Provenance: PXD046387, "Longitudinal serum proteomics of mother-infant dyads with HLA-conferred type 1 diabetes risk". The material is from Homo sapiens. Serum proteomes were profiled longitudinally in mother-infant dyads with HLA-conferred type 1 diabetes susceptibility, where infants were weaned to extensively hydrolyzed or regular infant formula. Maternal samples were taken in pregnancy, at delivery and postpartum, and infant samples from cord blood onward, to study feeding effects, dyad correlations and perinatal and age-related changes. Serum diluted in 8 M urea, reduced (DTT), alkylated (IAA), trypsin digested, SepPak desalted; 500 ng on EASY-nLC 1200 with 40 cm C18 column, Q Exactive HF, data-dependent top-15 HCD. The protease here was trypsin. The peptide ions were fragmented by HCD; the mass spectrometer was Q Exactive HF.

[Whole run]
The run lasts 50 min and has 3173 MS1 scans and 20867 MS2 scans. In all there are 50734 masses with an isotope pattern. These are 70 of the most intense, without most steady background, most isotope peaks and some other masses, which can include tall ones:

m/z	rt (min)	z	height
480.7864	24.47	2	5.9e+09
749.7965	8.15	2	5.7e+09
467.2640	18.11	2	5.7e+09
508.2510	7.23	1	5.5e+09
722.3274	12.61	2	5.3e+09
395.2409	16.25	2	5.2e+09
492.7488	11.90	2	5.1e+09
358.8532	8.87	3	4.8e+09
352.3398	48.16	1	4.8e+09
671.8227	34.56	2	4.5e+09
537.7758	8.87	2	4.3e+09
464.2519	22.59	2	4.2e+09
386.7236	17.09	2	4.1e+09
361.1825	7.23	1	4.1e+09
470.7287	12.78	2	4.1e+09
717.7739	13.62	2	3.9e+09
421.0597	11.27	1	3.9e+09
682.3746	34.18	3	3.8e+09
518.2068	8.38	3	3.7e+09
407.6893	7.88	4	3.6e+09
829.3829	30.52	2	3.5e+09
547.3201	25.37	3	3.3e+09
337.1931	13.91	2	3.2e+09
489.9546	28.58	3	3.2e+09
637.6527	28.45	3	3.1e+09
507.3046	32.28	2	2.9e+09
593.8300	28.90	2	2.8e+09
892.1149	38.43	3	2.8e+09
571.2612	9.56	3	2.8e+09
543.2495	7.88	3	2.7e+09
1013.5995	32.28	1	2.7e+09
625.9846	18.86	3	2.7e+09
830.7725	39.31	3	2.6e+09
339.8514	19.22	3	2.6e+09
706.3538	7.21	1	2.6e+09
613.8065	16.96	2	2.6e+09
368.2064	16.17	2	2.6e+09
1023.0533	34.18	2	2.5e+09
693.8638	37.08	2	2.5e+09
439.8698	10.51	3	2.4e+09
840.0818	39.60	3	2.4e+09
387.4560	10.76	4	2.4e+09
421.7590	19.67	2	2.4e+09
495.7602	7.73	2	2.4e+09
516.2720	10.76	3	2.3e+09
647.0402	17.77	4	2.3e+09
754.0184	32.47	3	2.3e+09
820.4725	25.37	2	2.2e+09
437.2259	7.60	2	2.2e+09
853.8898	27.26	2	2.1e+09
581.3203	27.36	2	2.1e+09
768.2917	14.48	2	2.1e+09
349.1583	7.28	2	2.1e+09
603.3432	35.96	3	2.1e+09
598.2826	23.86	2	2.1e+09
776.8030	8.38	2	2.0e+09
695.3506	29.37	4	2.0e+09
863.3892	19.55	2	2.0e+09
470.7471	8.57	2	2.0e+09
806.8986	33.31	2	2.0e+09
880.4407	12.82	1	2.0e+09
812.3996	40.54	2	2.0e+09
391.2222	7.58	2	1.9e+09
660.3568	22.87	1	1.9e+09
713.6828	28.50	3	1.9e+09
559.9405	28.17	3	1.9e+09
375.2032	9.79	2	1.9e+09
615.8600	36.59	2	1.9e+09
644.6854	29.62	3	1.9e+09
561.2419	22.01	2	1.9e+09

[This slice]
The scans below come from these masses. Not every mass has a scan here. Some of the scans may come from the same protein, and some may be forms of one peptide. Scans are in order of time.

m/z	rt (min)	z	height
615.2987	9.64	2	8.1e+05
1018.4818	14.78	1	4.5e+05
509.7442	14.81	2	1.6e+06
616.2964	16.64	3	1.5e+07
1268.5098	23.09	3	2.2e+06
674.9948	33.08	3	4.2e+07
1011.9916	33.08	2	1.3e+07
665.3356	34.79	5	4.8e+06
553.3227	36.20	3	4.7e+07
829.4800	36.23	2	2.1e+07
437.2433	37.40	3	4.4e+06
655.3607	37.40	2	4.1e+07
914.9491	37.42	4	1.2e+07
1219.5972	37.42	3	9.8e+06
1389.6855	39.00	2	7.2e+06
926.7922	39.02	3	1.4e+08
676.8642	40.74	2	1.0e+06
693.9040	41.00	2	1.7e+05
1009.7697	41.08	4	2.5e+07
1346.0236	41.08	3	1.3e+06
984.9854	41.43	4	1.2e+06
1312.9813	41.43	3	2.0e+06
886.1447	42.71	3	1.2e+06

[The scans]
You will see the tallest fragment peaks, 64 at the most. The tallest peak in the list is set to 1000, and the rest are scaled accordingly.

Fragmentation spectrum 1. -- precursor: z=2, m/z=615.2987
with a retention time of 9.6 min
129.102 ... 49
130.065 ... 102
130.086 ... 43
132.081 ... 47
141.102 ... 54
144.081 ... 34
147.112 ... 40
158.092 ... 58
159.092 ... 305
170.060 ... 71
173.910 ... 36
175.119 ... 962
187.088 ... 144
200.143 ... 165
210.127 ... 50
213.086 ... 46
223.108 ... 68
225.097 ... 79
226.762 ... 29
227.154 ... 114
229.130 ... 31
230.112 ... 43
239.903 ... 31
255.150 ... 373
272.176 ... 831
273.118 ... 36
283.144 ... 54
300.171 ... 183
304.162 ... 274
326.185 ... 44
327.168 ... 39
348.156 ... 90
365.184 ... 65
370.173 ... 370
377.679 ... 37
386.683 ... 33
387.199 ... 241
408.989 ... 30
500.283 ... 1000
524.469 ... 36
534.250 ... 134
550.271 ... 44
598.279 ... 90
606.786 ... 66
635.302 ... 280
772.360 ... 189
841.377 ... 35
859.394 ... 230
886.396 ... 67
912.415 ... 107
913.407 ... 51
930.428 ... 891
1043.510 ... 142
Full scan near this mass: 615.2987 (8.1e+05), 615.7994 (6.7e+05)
Peptide matches:
1. WIASHTTEER, probability 99%
Protein: Complement C4-B (C4B, P0C0L5) (or a close relative)
Matched peaks:
y1 175.119
y2 304.162
y4 534.250
y5 635.302
y6 772.360
y6^2 386.683
y7 859.394
y8 930.428
y9 1043.510
b2 300.171
y1-NH3 158.092
y6-H2O^2 377.679
y7-H2O 841.377
y8-H2O 912.415
y8-NH3 913.407
a2 272.176
parent-NH3^2 606.786
int(SH) 225.097
immonium W 159.092

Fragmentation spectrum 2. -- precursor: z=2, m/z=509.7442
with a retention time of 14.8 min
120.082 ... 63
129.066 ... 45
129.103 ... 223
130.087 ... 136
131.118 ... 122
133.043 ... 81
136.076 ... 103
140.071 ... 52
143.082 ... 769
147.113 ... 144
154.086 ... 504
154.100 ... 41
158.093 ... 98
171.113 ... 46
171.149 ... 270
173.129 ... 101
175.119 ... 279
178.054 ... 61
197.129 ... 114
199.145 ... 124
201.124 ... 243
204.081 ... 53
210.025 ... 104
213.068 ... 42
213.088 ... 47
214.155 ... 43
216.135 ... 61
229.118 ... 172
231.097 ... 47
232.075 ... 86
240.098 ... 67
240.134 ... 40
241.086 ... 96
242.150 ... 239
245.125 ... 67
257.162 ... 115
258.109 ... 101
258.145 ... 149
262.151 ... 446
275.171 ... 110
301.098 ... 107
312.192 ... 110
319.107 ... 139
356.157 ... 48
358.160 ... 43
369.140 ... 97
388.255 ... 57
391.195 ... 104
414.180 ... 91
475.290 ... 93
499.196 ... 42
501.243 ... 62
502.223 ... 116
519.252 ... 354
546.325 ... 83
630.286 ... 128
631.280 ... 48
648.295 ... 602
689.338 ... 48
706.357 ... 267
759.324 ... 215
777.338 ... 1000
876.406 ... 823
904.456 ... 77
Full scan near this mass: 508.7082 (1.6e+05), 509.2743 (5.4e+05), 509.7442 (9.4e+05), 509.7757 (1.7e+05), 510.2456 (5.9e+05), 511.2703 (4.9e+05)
Peptide matches:
1. [Carbamyl]-VVEEQESR, probability 90%
Protein: Complement C4-B (C4B, P0C0L5) (or a close relative)
Matched peaks:
y1 175.119
y2 262.151
y3 391.195
y4 519.252
y5 648.295
y6 777.338
y7 876.406
b1 143.082
b2 242.150
y1-NH3 158.093
y2-NH3 245.125
y4-H2O 501.243
y4-NH3 502.223
y5-H2O 630.286
y6-H2O 759.324
a2 214.155
int(VE-CO) 201.124
int(VE) 229.118
int(EQ-H2O) 240.098
int(EQ) 258.109
int(VEE) 358.160

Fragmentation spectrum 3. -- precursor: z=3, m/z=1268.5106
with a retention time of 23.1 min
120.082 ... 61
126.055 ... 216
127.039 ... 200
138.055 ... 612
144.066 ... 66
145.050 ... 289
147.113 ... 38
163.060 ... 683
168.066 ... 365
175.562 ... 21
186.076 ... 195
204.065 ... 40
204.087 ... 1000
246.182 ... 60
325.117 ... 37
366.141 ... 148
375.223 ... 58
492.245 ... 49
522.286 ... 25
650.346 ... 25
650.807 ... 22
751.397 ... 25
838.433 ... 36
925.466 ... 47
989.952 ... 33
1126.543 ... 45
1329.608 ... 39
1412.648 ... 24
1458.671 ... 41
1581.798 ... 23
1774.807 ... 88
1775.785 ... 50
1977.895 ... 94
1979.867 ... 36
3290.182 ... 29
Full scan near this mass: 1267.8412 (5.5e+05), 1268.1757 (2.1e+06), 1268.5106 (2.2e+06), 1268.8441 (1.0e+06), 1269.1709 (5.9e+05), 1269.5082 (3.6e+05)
Peptide matches:
1. FSDGLESN[Glycan:HexNAc2Hex10]SSTQFEVK as its M+2 isotope, probability 90%
Protein: Complement C4-B (C4B, P0C0L5) (or a close relative)
Matched peaks:
y1 147.113
y2 246.182
y3 375.223
y4 522.286
y5 650.346
y6 751.397
y7 838.433
y8 925.466
y10 1126.543
ox HexNAc fragment 138.055
ox HexNAc fragment 144.066
ox HexNAc-2H2O 168.066
ox HexNAc-H2O 186.076
ox HexNAc 204.087
ox HexHexNAc 366.141
Y0 1774.807
Y1 1977.895
immonium F 120.082

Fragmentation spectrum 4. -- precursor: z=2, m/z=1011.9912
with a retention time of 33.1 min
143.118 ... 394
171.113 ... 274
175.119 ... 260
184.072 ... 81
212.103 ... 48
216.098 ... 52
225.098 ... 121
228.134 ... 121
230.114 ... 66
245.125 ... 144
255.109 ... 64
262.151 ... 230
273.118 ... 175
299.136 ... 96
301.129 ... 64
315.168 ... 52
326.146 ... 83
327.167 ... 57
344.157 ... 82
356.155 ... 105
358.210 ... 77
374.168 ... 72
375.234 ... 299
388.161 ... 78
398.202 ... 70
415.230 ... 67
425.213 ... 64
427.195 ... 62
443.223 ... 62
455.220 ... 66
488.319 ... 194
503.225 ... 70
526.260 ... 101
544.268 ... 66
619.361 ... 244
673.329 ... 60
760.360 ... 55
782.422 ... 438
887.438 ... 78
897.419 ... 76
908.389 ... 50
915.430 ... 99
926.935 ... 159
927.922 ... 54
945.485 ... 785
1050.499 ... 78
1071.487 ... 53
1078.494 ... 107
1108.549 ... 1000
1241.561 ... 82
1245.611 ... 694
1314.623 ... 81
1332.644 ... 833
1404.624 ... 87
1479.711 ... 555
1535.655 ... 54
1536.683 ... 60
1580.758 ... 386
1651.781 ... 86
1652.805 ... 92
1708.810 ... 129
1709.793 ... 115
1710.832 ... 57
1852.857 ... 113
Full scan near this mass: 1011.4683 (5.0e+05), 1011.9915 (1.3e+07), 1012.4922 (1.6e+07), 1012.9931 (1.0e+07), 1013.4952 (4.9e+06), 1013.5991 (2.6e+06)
Peptide matches:
1. AVGSGATFSHYYYMILSR, probability 99%
Protein: Complement C4-B (C4B, P0C0L5) (or a close relative)
Matched peaks:
y1 175.119
y2 262.151
y3 375.234
y4 488.319
y5 619.361
y6 782.422
y7 945.485
y8 1108.549
y9 1245.611
y10 1332.644
y11 1479.711
y12 1580.758
y13 1651.781
y14 1708.810
y16 1852.857
y16^2 926.935
b2 171.113
b3 228.134
b4 315.168
b6 443.223
b7 544.268
b10 915.430
b11 1078.494
b12 1241.561
b13 1404.624
b14 1535.655
y2-NH3 245.125
y3-NH3 358.210
y10-H2O 1314.623
b6-H2O 425.213
b7-H2O 526.260
b8-H2O 673.329
b9-H2O 760.360
b10-H2O 897.419
a2 143.118
a6 415.230
a10 887.438
a11 1050.499
int(GAT-H2O) 212.103
int(SGA) 216.098
int(SH) 225.098
int(GAT) 230.114
int(GSGA) 273.118
int(HY) 301.129
int(SHY) 388.161

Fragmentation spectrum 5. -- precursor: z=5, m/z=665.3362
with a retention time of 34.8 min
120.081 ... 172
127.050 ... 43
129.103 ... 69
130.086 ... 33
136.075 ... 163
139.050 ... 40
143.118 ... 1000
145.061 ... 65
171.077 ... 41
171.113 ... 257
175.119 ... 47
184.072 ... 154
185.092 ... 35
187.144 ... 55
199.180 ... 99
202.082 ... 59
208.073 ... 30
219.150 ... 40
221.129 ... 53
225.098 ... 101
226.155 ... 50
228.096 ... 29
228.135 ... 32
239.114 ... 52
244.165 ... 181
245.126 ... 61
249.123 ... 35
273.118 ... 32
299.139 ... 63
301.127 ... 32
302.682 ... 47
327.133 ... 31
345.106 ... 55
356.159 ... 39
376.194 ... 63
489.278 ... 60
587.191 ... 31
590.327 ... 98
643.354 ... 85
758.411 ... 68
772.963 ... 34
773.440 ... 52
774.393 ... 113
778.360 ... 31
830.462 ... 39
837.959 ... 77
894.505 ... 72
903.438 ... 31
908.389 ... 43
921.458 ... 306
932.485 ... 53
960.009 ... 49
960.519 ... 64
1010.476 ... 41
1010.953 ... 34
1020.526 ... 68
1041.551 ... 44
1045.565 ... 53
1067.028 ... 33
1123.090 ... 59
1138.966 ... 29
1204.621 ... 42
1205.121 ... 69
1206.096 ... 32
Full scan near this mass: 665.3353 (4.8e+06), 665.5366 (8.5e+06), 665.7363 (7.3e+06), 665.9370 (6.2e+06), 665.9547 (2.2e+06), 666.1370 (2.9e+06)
Peptide matches:
1. AVGSGATFSHYYYMILSRGQIVFMNREPK, probability 99%
Protein: Complement C4-B (C4B, P0C0L5) (or a close relative)
Matched peaks:
y2 244.165
y5 643.354
y6 774.393
y7 921.458
y8 1020.526
y14^2 837.959
y15^2 894.505
y16^2 960.009
y17^2 1041.551
y18^2 1123.090
y19^2 1204.621
b2 171.113
b3 228.135
b9 778.360
y1-H2O 129.103
y1-NH3 130.086
y2-H2O 226.155
y7-H2O 903.438
a2 143.118
int(GS-H2O) 127.050
int(GS) 145.061
int(GSG-H2O) 184.072
int(GSG) 202.082
int(TF-CO) 221.129
int(SH) 225.098
int(TF) 249.123
int(GSGA) 273.118
int(YY-CO) 299.139
int(HY) 301.127
int(YY) 327.133
immonium F 120.081
immonium Y 136.075
y16^2 iso1 960.519
y19^2 iso1 1205.121

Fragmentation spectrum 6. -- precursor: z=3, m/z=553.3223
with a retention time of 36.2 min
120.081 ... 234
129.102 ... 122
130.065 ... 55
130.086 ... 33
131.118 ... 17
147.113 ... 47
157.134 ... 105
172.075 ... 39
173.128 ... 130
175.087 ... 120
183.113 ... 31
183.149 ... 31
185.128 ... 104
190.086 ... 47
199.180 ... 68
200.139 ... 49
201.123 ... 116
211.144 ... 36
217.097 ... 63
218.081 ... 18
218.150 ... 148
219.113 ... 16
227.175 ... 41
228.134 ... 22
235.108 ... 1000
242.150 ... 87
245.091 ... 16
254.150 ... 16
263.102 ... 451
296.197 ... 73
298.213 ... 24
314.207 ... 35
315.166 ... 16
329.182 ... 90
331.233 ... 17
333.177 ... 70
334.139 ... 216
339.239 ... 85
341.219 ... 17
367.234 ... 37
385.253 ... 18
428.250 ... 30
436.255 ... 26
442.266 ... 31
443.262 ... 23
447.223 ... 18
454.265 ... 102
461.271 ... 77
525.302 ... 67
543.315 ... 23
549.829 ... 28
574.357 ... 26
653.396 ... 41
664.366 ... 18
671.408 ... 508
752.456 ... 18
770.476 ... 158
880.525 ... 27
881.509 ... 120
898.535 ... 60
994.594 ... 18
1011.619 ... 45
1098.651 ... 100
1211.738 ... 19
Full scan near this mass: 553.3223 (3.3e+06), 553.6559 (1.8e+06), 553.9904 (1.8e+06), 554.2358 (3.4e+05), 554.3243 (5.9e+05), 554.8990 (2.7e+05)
Peptide matches:
1. DFALLSLQVPLKDAK, probability 99%
Protein: Complement C4-B (C4B, P0C0L5) (or a close relative)
Matched peaks:
y1 147.113
y2 218.150
y3 333.177
y4 461.271
y5 574.357
y6 671.408
y7 770.476
y8 898.535
y9 1011.619
y10 1098.651
y10^2 549.829
y11 1211.738
b2 263.102
b3 334.139
b4 447.223
y1-H2O 129.102
y1-NH3 130.086
y2-H2O 200.139
y2-NH3 201.123
y3-H2O 315.166
y4-H2O 443.262
y6-H2O 653.396
y8-H2O 880.525
y8-NH3 881.509
y9-NH3 994.594
b2-H2O 245.091
a2 235.108
int(AL-CO) 157.134
int(PL-CO) 183.149
int(AL) 185.128
int(LL-CO) 199.180
int(PL) 211.144
int(FA) 219.113
int(LL) 227.175
int(QV) 228.134
int(LQ) 242.150
int(LLS-H2O) 296.197
int(ALL) 298.213
int(LLS) 314.207
int(SLQ) 329.182
int(PLK) 339.239
int(LQV) 341.219
int(SLQV) 428.250
int(LSLQ) 442.266
int(PLKD) 454.265
int(PLKDA) 525.302
immonium F 120.081

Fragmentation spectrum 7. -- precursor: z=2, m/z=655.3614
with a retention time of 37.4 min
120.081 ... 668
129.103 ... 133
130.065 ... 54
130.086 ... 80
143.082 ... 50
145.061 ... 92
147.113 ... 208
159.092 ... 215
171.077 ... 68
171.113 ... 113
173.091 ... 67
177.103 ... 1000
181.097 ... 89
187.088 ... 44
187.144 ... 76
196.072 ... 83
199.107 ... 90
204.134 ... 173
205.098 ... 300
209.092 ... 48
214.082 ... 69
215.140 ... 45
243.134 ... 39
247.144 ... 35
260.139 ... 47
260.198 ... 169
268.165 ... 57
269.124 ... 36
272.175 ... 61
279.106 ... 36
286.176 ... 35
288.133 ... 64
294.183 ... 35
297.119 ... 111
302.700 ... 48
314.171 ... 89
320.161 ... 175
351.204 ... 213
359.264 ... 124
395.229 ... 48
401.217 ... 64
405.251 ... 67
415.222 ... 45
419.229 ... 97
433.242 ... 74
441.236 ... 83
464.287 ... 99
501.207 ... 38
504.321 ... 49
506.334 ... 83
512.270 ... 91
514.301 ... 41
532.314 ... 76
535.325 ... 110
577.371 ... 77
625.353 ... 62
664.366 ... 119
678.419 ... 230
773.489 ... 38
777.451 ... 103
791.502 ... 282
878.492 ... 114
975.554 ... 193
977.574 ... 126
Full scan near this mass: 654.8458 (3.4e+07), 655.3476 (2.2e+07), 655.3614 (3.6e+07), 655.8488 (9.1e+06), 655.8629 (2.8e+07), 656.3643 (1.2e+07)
Peptide matches:
1. GSSTWLTAFVLK, probability 99%
Protein: Complement C4-B (C4B, P0C0L5)
Matched peaks:
y1 147.113
y2 260.198
y3 359.264
y4 506.334
y5 577.371
y6 678.419
y7 791.502
y8 977.574
b2 145.061
y1-H2O 129.103
y1-NH3 130.086
y7-H2O 773.489
b3-H2O 214.082
b5-H2O 501.207
int(LTA-H2O) 268.165
int(LTA) 286.176
int(TAF) 320.161
int(TWL) 401.217
int(TAFV) 419.229
int(LTAF) 433.242
immonium F 120.081
immonium W 159.092
Probable co-eluting peptide: GFEPTLEALFGK (2+), giving y2 204.134, b2 205.098, y3 351.204, y4 464.287, y5 535.325, y6 664.366, y7 777.451, y9 975.554

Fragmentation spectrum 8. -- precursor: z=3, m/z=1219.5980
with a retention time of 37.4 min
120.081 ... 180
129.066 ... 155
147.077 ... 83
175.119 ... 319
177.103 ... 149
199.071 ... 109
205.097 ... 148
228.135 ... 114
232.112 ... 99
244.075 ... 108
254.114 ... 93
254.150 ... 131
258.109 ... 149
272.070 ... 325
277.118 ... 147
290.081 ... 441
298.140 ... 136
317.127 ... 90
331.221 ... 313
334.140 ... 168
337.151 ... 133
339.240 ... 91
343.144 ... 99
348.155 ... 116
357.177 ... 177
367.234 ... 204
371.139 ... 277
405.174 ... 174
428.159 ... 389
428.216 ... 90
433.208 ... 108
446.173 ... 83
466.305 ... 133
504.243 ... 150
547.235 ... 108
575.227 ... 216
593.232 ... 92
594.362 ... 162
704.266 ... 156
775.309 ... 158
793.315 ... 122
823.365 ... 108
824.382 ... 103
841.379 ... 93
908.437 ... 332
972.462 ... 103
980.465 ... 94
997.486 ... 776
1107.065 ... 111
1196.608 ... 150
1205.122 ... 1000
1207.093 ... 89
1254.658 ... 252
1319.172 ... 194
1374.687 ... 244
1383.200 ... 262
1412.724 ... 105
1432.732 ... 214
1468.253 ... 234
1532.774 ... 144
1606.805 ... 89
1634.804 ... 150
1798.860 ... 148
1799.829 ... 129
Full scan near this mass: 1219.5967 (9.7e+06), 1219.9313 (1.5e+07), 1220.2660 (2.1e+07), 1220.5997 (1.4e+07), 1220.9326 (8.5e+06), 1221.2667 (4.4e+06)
Peptide matches:
1. EC[Carbamidomethyl]VGFEAVQEVPVGLVQPASATLYDYYNPERR, probability 99%
Protein: Complement C4-B (C4B, P0C0L5) (or a close relative)
Matched peaks:
y1 175.119
y2 331.221
y7 997.486
y13^2 824.382
y15^2 908.437
y16^2 972.462
y19^2 1107.065
y21^2 1205.122
y22^2 1254.658
y23^2 1319.172
y24^2 1383.200
y25^2 1432.732
y26^2 1468.253
y27^2 1532.774
y29^2 1634.804
b2 290.081
b4 446.173
b5 593.232
b7 793.315
y7-NH3 980.465
y15-NH3 1798.860
y21-NH3^2 1196.608
y24-NH3^2 1374.687
b2-H2O 272.070
b3-H2O 371.139
b4-H2O 428.159
b5-H2O 575.227
b6-H2O 704.266
b7-H2O 775.309
int(GF-CO) 177.103
int(GF) 205.097
int(VQ) 228.135
int(PVG) 254.150
int(QE) 258.109
int(FE) 277.118
int(C[Carbamidomethyl]VG) 317.127
int(GFE) 334.140
int(FEA) 348.155
int(VQE) 357.177
int(PVGL) 367.234
int(GFEA) 405.174
int(EAVQ) 428.216
int(VGFE) 433.208
int(PVGLV) 466.305
int(PVGLVQ) 594.362
immonium F 120.081

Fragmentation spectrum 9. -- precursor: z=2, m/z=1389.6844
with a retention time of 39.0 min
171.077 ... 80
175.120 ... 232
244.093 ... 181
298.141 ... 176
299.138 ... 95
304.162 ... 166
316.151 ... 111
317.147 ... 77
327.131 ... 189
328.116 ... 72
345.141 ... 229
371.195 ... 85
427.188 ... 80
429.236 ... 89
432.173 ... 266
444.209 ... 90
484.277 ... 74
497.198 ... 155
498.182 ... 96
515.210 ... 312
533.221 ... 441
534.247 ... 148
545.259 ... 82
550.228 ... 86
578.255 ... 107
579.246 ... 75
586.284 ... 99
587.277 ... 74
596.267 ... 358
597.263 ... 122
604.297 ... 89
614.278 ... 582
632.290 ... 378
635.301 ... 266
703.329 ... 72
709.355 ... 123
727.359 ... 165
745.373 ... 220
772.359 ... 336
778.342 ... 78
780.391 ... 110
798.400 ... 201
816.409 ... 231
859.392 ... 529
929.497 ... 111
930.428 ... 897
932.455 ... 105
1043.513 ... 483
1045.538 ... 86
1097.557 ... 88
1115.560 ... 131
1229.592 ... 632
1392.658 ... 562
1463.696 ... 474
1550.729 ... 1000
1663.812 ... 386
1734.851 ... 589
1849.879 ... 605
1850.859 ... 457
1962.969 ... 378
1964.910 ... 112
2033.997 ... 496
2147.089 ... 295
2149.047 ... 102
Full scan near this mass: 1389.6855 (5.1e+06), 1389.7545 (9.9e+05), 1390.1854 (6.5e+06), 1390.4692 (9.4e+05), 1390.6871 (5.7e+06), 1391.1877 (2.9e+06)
Against scan 1, the neutral mass is about 1548.77 Da heavier. Recurring here: that scan's y1, y2, y4, y5, y6, y7, y8 and y9.
Peptide matches:
1. STQDTVIALDALSAYWIASHTTEER, probability 99%
Protein: Complement C4-B (C4B, P0C0L5) (or a close relative)
Matched peaks:
y1 175.120
y2 304.162
y4 534.247
y5 635.301
y6 772.359
y7 859.392
y8 930.428
y9 1043.513
y10 1229.592
y11 1392.658
y12 1463.696
y13 1550.729
y14 1663.812
y15 1734.851
y16 1849.879
y17 1962.969
y18 2033.997
y19 2147.089
b3 317.147
b4 432.173
b5 533.221
b6 632.290
b7 745.373
b8 816.409
b9 929.497
b11 1115.560
b2-H2O 171.077
b3-H2O 299.138
b5-H2O 515.210
b6-H2O 614.278
b7-H2O 727.359
b8-H2O 798.400
b11-H2O 1097.557
a6 604.297
int(QD) 244.093
int(DTV-H2O) 298.141
int(DTV) 316.151
int(TQD-H2O) 327.131
int(TQD) 345.141
int(ALDA) 371.195
int(DTVI) 429.236
int(QDTV) 444.209

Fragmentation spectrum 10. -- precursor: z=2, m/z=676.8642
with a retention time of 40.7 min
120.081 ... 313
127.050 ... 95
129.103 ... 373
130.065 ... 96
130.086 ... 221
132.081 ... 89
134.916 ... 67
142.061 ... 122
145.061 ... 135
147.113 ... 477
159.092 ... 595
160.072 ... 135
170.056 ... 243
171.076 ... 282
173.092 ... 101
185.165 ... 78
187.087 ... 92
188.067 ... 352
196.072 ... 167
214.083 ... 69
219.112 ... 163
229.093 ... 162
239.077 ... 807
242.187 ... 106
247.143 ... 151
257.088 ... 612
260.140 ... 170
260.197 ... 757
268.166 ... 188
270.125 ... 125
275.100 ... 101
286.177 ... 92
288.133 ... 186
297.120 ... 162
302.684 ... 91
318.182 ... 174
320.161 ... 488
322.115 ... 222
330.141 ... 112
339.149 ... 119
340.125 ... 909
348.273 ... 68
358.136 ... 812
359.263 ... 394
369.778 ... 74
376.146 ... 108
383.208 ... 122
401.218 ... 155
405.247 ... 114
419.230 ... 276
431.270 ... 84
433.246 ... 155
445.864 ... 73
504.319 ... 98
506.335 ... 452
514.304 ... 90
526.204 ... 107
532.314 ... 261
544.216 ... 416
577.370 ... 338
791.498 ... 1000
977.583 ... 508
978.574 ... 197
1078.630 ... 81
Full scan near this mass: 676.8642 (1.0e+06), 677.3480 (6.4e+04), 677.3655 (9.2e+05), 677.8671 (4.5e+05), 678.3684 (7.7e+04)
Against scan 7, this peptide measures about 43.01 Da heavier. The peaks in common include that scan's y1, y2, y3, y4, y5, y7 and y8. Moved by the same mass: that scan's b2 to 188.067.
Peptide matches:
1. [Carbamyl]-GSSTWLTAFVLK, probability 90%
Protein: Complement C4-B (C4B, P0C0L5)
Matched peaks:
y1 147.113
y2 260.197
y3 359.263
y4 506.335
y5 577.370
y7 791.498
y8 977.583
y9 1078.630
b2 188.067
b3 275.100
b4 376.146
y1-H2O 129.103
y1-NH3 130.086
y2-H2O 242.187
b2-H2O 170.056
b3-H2O 257.088
b4-H2O 358.136
b5-H2O 544.216
a2 160.072
int(TA) 173.092
int(AF) 219.112
int(FV) 247.143
int(TW-CO) 260.140
int(LTA-H2O) 268.166
int(TW-H2O) 270.125
int(LTA) 286.177
int(TW) 288.133
int(AFV) 318.182
int(TAF) 320.161
int(TWL-H2O) 383.208
int(TWL) 401.218
int(TAFV) 419.230
int(LTAF) 433.246
immonium F 120.081
immonium W 159.092

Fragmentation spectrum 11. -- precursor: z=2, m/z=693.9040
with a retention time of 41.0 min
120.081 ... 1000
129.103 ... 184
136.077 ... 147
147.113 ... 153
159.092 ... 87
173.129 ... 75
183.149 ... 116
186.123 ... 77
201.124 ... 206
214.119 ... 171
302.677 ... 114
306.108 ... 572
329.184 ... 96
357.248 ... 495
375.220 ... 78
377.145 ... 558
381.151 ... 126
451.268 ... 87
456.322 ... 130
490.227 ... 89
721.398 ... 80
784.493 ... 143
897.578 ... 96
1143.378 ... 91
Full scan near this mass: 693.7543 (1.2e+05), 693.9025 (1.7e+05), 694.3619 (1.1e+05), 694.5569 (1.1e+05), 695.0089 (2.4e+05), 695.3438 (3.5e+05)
Peptide matches:
1. [Carbamyl]-DFALLSLQVPLK, probability 85%
Protein: Complement C4-B (C4B, P0C0L5) (or a close relative)
Matched peaks:
y1 147.113
y3 357.248
y4 456.322
y7 784.493
y8 897.578
b2 306.108
b3 377.145
b4 490.227
y1-H2O 129.103
int(LS-CO) 173.129
int(LS) 201.124
int(SLQ) 329.184
immonium F 120.081

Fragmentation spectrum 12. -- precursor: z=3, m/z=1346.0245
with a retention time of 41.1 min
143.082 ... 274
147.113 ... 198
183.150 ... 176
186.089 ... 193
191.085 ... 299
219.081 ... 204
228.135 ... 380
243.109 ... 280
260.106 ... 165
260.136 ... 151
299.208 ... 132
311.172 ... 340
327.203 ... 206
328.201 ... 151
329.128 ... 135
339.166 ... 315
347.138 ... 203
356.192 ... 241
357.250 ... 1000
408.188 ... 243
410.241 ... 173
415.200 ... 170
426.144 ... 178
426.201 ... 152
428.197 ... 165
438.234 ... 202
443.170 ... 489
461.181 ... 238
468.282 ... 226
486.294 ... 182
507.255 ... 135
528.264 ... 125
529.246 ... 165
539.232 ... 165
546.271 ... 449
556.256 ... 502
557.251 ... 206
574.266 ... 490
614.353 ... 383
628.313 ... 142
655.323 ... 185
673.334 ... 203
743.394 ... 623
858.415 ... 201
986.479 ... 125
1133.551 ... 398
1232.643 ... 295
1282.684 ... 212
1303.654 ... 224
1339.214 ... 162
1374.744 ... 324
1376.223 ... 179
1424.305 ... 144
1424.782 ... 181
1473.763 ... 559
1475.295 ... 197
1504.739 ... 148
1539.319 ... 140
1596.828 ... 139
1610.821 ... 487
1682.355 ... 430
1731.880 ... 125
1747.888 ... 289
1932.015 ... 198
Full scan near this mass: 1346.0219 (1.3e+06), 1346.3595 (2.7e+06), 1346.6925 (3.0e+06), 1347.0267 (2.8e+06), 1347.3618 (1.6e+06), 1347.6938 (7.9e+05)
Peptide matches:
1. SMQGGLVGNDETVALTAFVTIALHHGLAVFQDEGAEPLK, probability 99%
Protein: Complement C4-B (C4B, P0C0L5) (or a close relative)
Matched peaks:
y1 147.113
y3 357.250
y4 486.294
y6 614.353
y7 743.394
y8 858.415
y9 986.479
y10 1133.551
y12 1303.654
y14 1473.763
y15 1610.821
y16 1747.888
y18 1932.015
y24^2 1282.684
y25^2 1339.214
y26^2 1374.744
y29^2 1539.319
y30^2 1596.828
y32^2 1682.355
y33^2 1731.880
b2 219.081
b3 347.138
b5 461.181
b6 574.266
b7 673.334
y4-H2O 468.282
b3-H2O 329.128
b5-H2O 443.170
b6-H2O 556.256
b7-H2O 655.323
a2 191.085
a6 546.271
int(QG) 186.089
int(GGL) 228.135
int(QGG) 243.109
int(MQ) 260.106
int(GGLV) 327.203
int(QGGL) 356.192

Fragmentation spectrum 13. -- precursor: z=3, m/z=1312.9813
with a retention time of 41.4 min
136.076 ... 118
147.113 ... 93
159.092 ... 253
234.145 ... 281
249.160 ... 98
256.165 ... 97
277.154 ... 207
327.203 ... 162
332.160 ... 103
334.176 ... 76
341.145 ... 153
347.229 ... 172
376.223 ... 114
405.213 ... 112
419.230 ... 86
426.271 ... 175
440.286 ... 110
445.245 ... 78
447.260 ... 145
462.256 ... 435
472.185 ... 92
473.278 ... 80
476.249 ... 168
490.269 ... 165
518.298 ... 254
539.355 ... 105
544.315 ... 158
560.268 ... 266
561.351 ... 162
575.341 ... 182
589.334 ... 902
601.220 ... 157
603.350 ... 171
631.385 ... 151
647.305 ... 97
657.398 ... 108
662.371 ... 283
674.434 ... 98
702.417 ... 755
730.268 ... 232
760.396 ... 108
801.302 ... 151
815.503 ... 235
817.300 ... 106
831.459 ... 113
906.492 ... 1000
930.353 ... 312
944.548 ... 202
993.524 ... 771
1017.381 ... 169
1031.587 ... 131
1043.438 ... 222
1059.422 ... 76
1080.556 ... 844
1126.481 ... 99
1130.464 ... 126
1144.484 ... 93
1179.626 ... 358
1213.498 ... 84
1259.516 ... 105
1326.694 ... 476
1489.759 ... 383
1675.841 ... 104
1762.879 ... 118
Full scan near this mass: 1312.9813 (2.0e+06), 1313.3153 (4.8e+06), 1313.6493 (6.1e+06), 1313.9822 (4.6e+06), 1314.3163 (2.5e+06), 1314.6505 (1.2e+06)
Peptide matches:
1. LYVAAAIIESPGGEMEEAELTSWYFVSSPFSLDLSK, probability 99%
Protein: Complement C4-B (C4B, P0C0L5) (or a close relative)
Matched peaks:
y1 147.113
y2 234.145
y3 347.229
y4 462.256
y5 575.341
y6 662.371
y8 906.492
y9 993.524
y10 1080.556
y11 1179.626
y12 1326.694
y13 1489.759
y14 1675.841
y15 1762.879
b2 277.154
b3 376.223
b4 447.260
b5 518.298
b6 589.334
b7 702.417
b8 815.503
b9 944.548
a2 249.160
int(AAI) 256.165
int(AAAI) 327.203
int(SPF) 332.160
int(YVA) 334.176
int(PGGE) 341.145
int(YVAA) 405.213
int(PFSL) 445.245
int(PGGEM) 472.185
int(PFSLD) 560.268
immonium Y 136.076
immonium W 159.092

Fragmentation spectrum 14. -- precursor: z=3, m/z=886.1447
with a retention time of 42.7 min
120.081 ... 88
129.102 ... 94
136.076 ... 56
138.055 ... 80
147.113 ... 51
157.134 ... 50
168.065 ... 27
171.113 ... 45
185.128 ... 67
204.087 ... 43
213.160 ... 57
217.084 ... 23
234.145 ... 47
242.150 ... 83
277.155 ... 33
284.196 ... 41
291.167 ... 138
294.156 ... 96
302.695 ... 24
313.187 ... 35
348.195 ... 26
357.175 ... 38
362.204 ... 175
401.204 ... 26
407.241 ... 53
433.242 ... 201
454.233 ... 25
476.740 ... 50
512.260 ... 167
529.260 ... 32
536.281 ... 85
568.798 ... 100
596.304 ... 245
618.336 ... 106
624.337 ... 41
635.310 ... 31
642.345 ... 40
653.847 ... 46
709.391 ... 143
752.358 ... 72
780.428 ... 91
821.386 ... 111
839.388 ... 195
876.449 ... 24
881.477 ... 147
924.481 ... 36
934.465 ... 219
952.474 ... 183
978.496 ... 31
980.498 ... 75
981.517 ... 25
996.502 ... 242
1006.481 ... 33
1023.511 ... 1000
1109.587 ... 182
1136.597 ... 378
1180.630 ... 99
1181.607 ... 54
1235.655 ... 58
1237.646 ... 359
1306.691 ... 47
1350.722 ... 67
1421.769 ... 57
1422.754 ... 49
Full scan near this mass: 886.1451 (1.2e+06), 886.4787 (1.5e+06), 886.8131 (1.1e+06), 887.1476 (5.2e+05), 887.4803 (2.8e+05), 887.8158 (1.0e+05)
Peptide matches:
1. [Carbamyl]-LHLETDSLALVALGALDTALYAAGSK, probability 90%
Protein: Complement C4-B (C4B, P0C0L5) (or a close relative)
Matched peaks:
y1 147.113
y2 234.145
y3 291.167
y4 362.204
y5 433.242
y6 596.304
y7 709.391
y8 780.428
y9 881.477
y10 996.502
y11 1109.587
y12 1180.630
y13 1237.646
y14 1350.722
y15 1421.769
b2 294.156
b3 407.241
b4 536.281
b6 752.358
b7 839.388
b8 952.474
b8^2 476.740
b9 1023.511
b9^2 512.260
b10 1136.597
b10^2 568.798
b11 1235.655
b11^2 618.336
b12 1306.691
b12^2 653.847
y10-H2O 978.496
b7-H2O 821.386
b8-H2O 934.465
a1 129.102
a8 924.481
int(LA-CO) 157.134
int(VA) 171.113
int(LA) 185.128
int(LV) 213.160
int(TD) 217.084
int(ALG) 242.150
int(LY) 277.155
int(ALV) 284.196
int(ALGA) 313.187
int(ALY) 348.195
int(GALD) 357.175
int(ALDT) 401.204
immonium Y 136.076

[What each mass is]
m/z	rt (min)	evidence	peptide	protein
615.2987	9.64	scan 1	WIASHTTEER	C4B (or a close relative)
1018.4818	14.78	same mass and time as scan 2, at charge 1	[Carbamyl]-VVEEQESR	C4B (or a close relative)
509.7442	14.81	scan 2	[Carbamyl]-VVEEQESR	C4B (or a close relative)
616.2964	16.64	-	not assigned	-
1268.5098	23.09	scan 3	FSDGLESN[Glycan:HexNAc2Hex10]SSTQFEVK as its M+2 isotope	C4B (or a close relative)
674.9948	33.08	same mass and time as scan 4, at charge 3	AVGSGATFSHYYYMILSR	C4B (or a close relative)
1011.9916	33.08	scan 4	AVGSGATFSHYYYMILSR	C4B (or a close relative)
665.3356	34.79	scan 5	AVGSGATFSHYYYMILSRGQIVFMNREPK	C4B (or a close relative)
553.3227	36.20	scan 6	DFALLSLQVPLKDAK	C4B (or a close relative)
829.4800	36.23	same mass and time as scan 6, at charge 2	DFALLSLQVPLKDAK	C4B (or a close relative)
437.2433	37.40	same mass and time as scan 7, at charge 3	GSSTWLTAFVLK	C4B
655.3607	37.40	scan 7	GSSTWLTAFVLK	C4B
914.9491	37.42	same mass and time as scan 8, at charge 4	EC[Carbamidomethyl]VGFEAVQEVPVGLVQPASATLYDYYNPERR	C4B (or a close relative)
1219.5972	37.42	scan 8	EC[Carbamidomethyl]VGFEAVQEVPVGLVQPASATLYDYYNPERR	C4B (or a close relative)
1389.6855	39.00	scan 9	STQDTVIALDALSAYWIASHTTEER	C4B (or a close relative)
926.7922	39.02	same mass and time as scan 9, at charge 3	STQDTVIALDALSAYWIASHTTEER	C4B (or a close relative)
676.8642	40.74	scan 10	[Carbamyl]-GSSTWLTAFVLK	C4B
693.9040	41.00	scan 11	[Carbamyl]-DFALLSLQVPLK	C4B (or a close relative)
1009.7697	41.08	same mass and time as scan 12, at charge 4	SMQGGLVGNDETVALTAFVTIALHHGLAVFQDEGAEPLK	C4B (or a close relative)
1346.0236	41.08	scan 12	SMQGGLVGNDETVALTAFVTIALHHGLAVFQDEGAEPLK	C4B (or a close relative)
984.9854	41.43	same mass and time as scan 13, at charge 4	LYVAAAIIESPGGEMEEAELTSWYFVSSPFSLDLSK	C4B (or a close relative)
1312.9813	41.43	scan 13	LYVAAAIIESPGGEMEEAELTSWYFVSSPFSLDLSK	C4B (or a close relative)
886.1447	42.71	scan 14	[Carbamyl]-LHLETDSLALVALGALDTALYAAGSK	C4B (or a close relative)

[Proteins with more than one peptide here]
- Scans 1, 2, 3, 4, 5, 6, 7, 8, 9, 10, 11, 12, 13 and 14: 13 peptides of Complement C4-B (C4B, P0C0L5). These scans cover residues 81-95, 219-234, 338-373, 495-523, 589-614, 1073-1084, 1127-1165, 1301-1325, 1458-1465 and 1534-1565 of its 1744 residues. 12 of the peptides could also come from a close relative.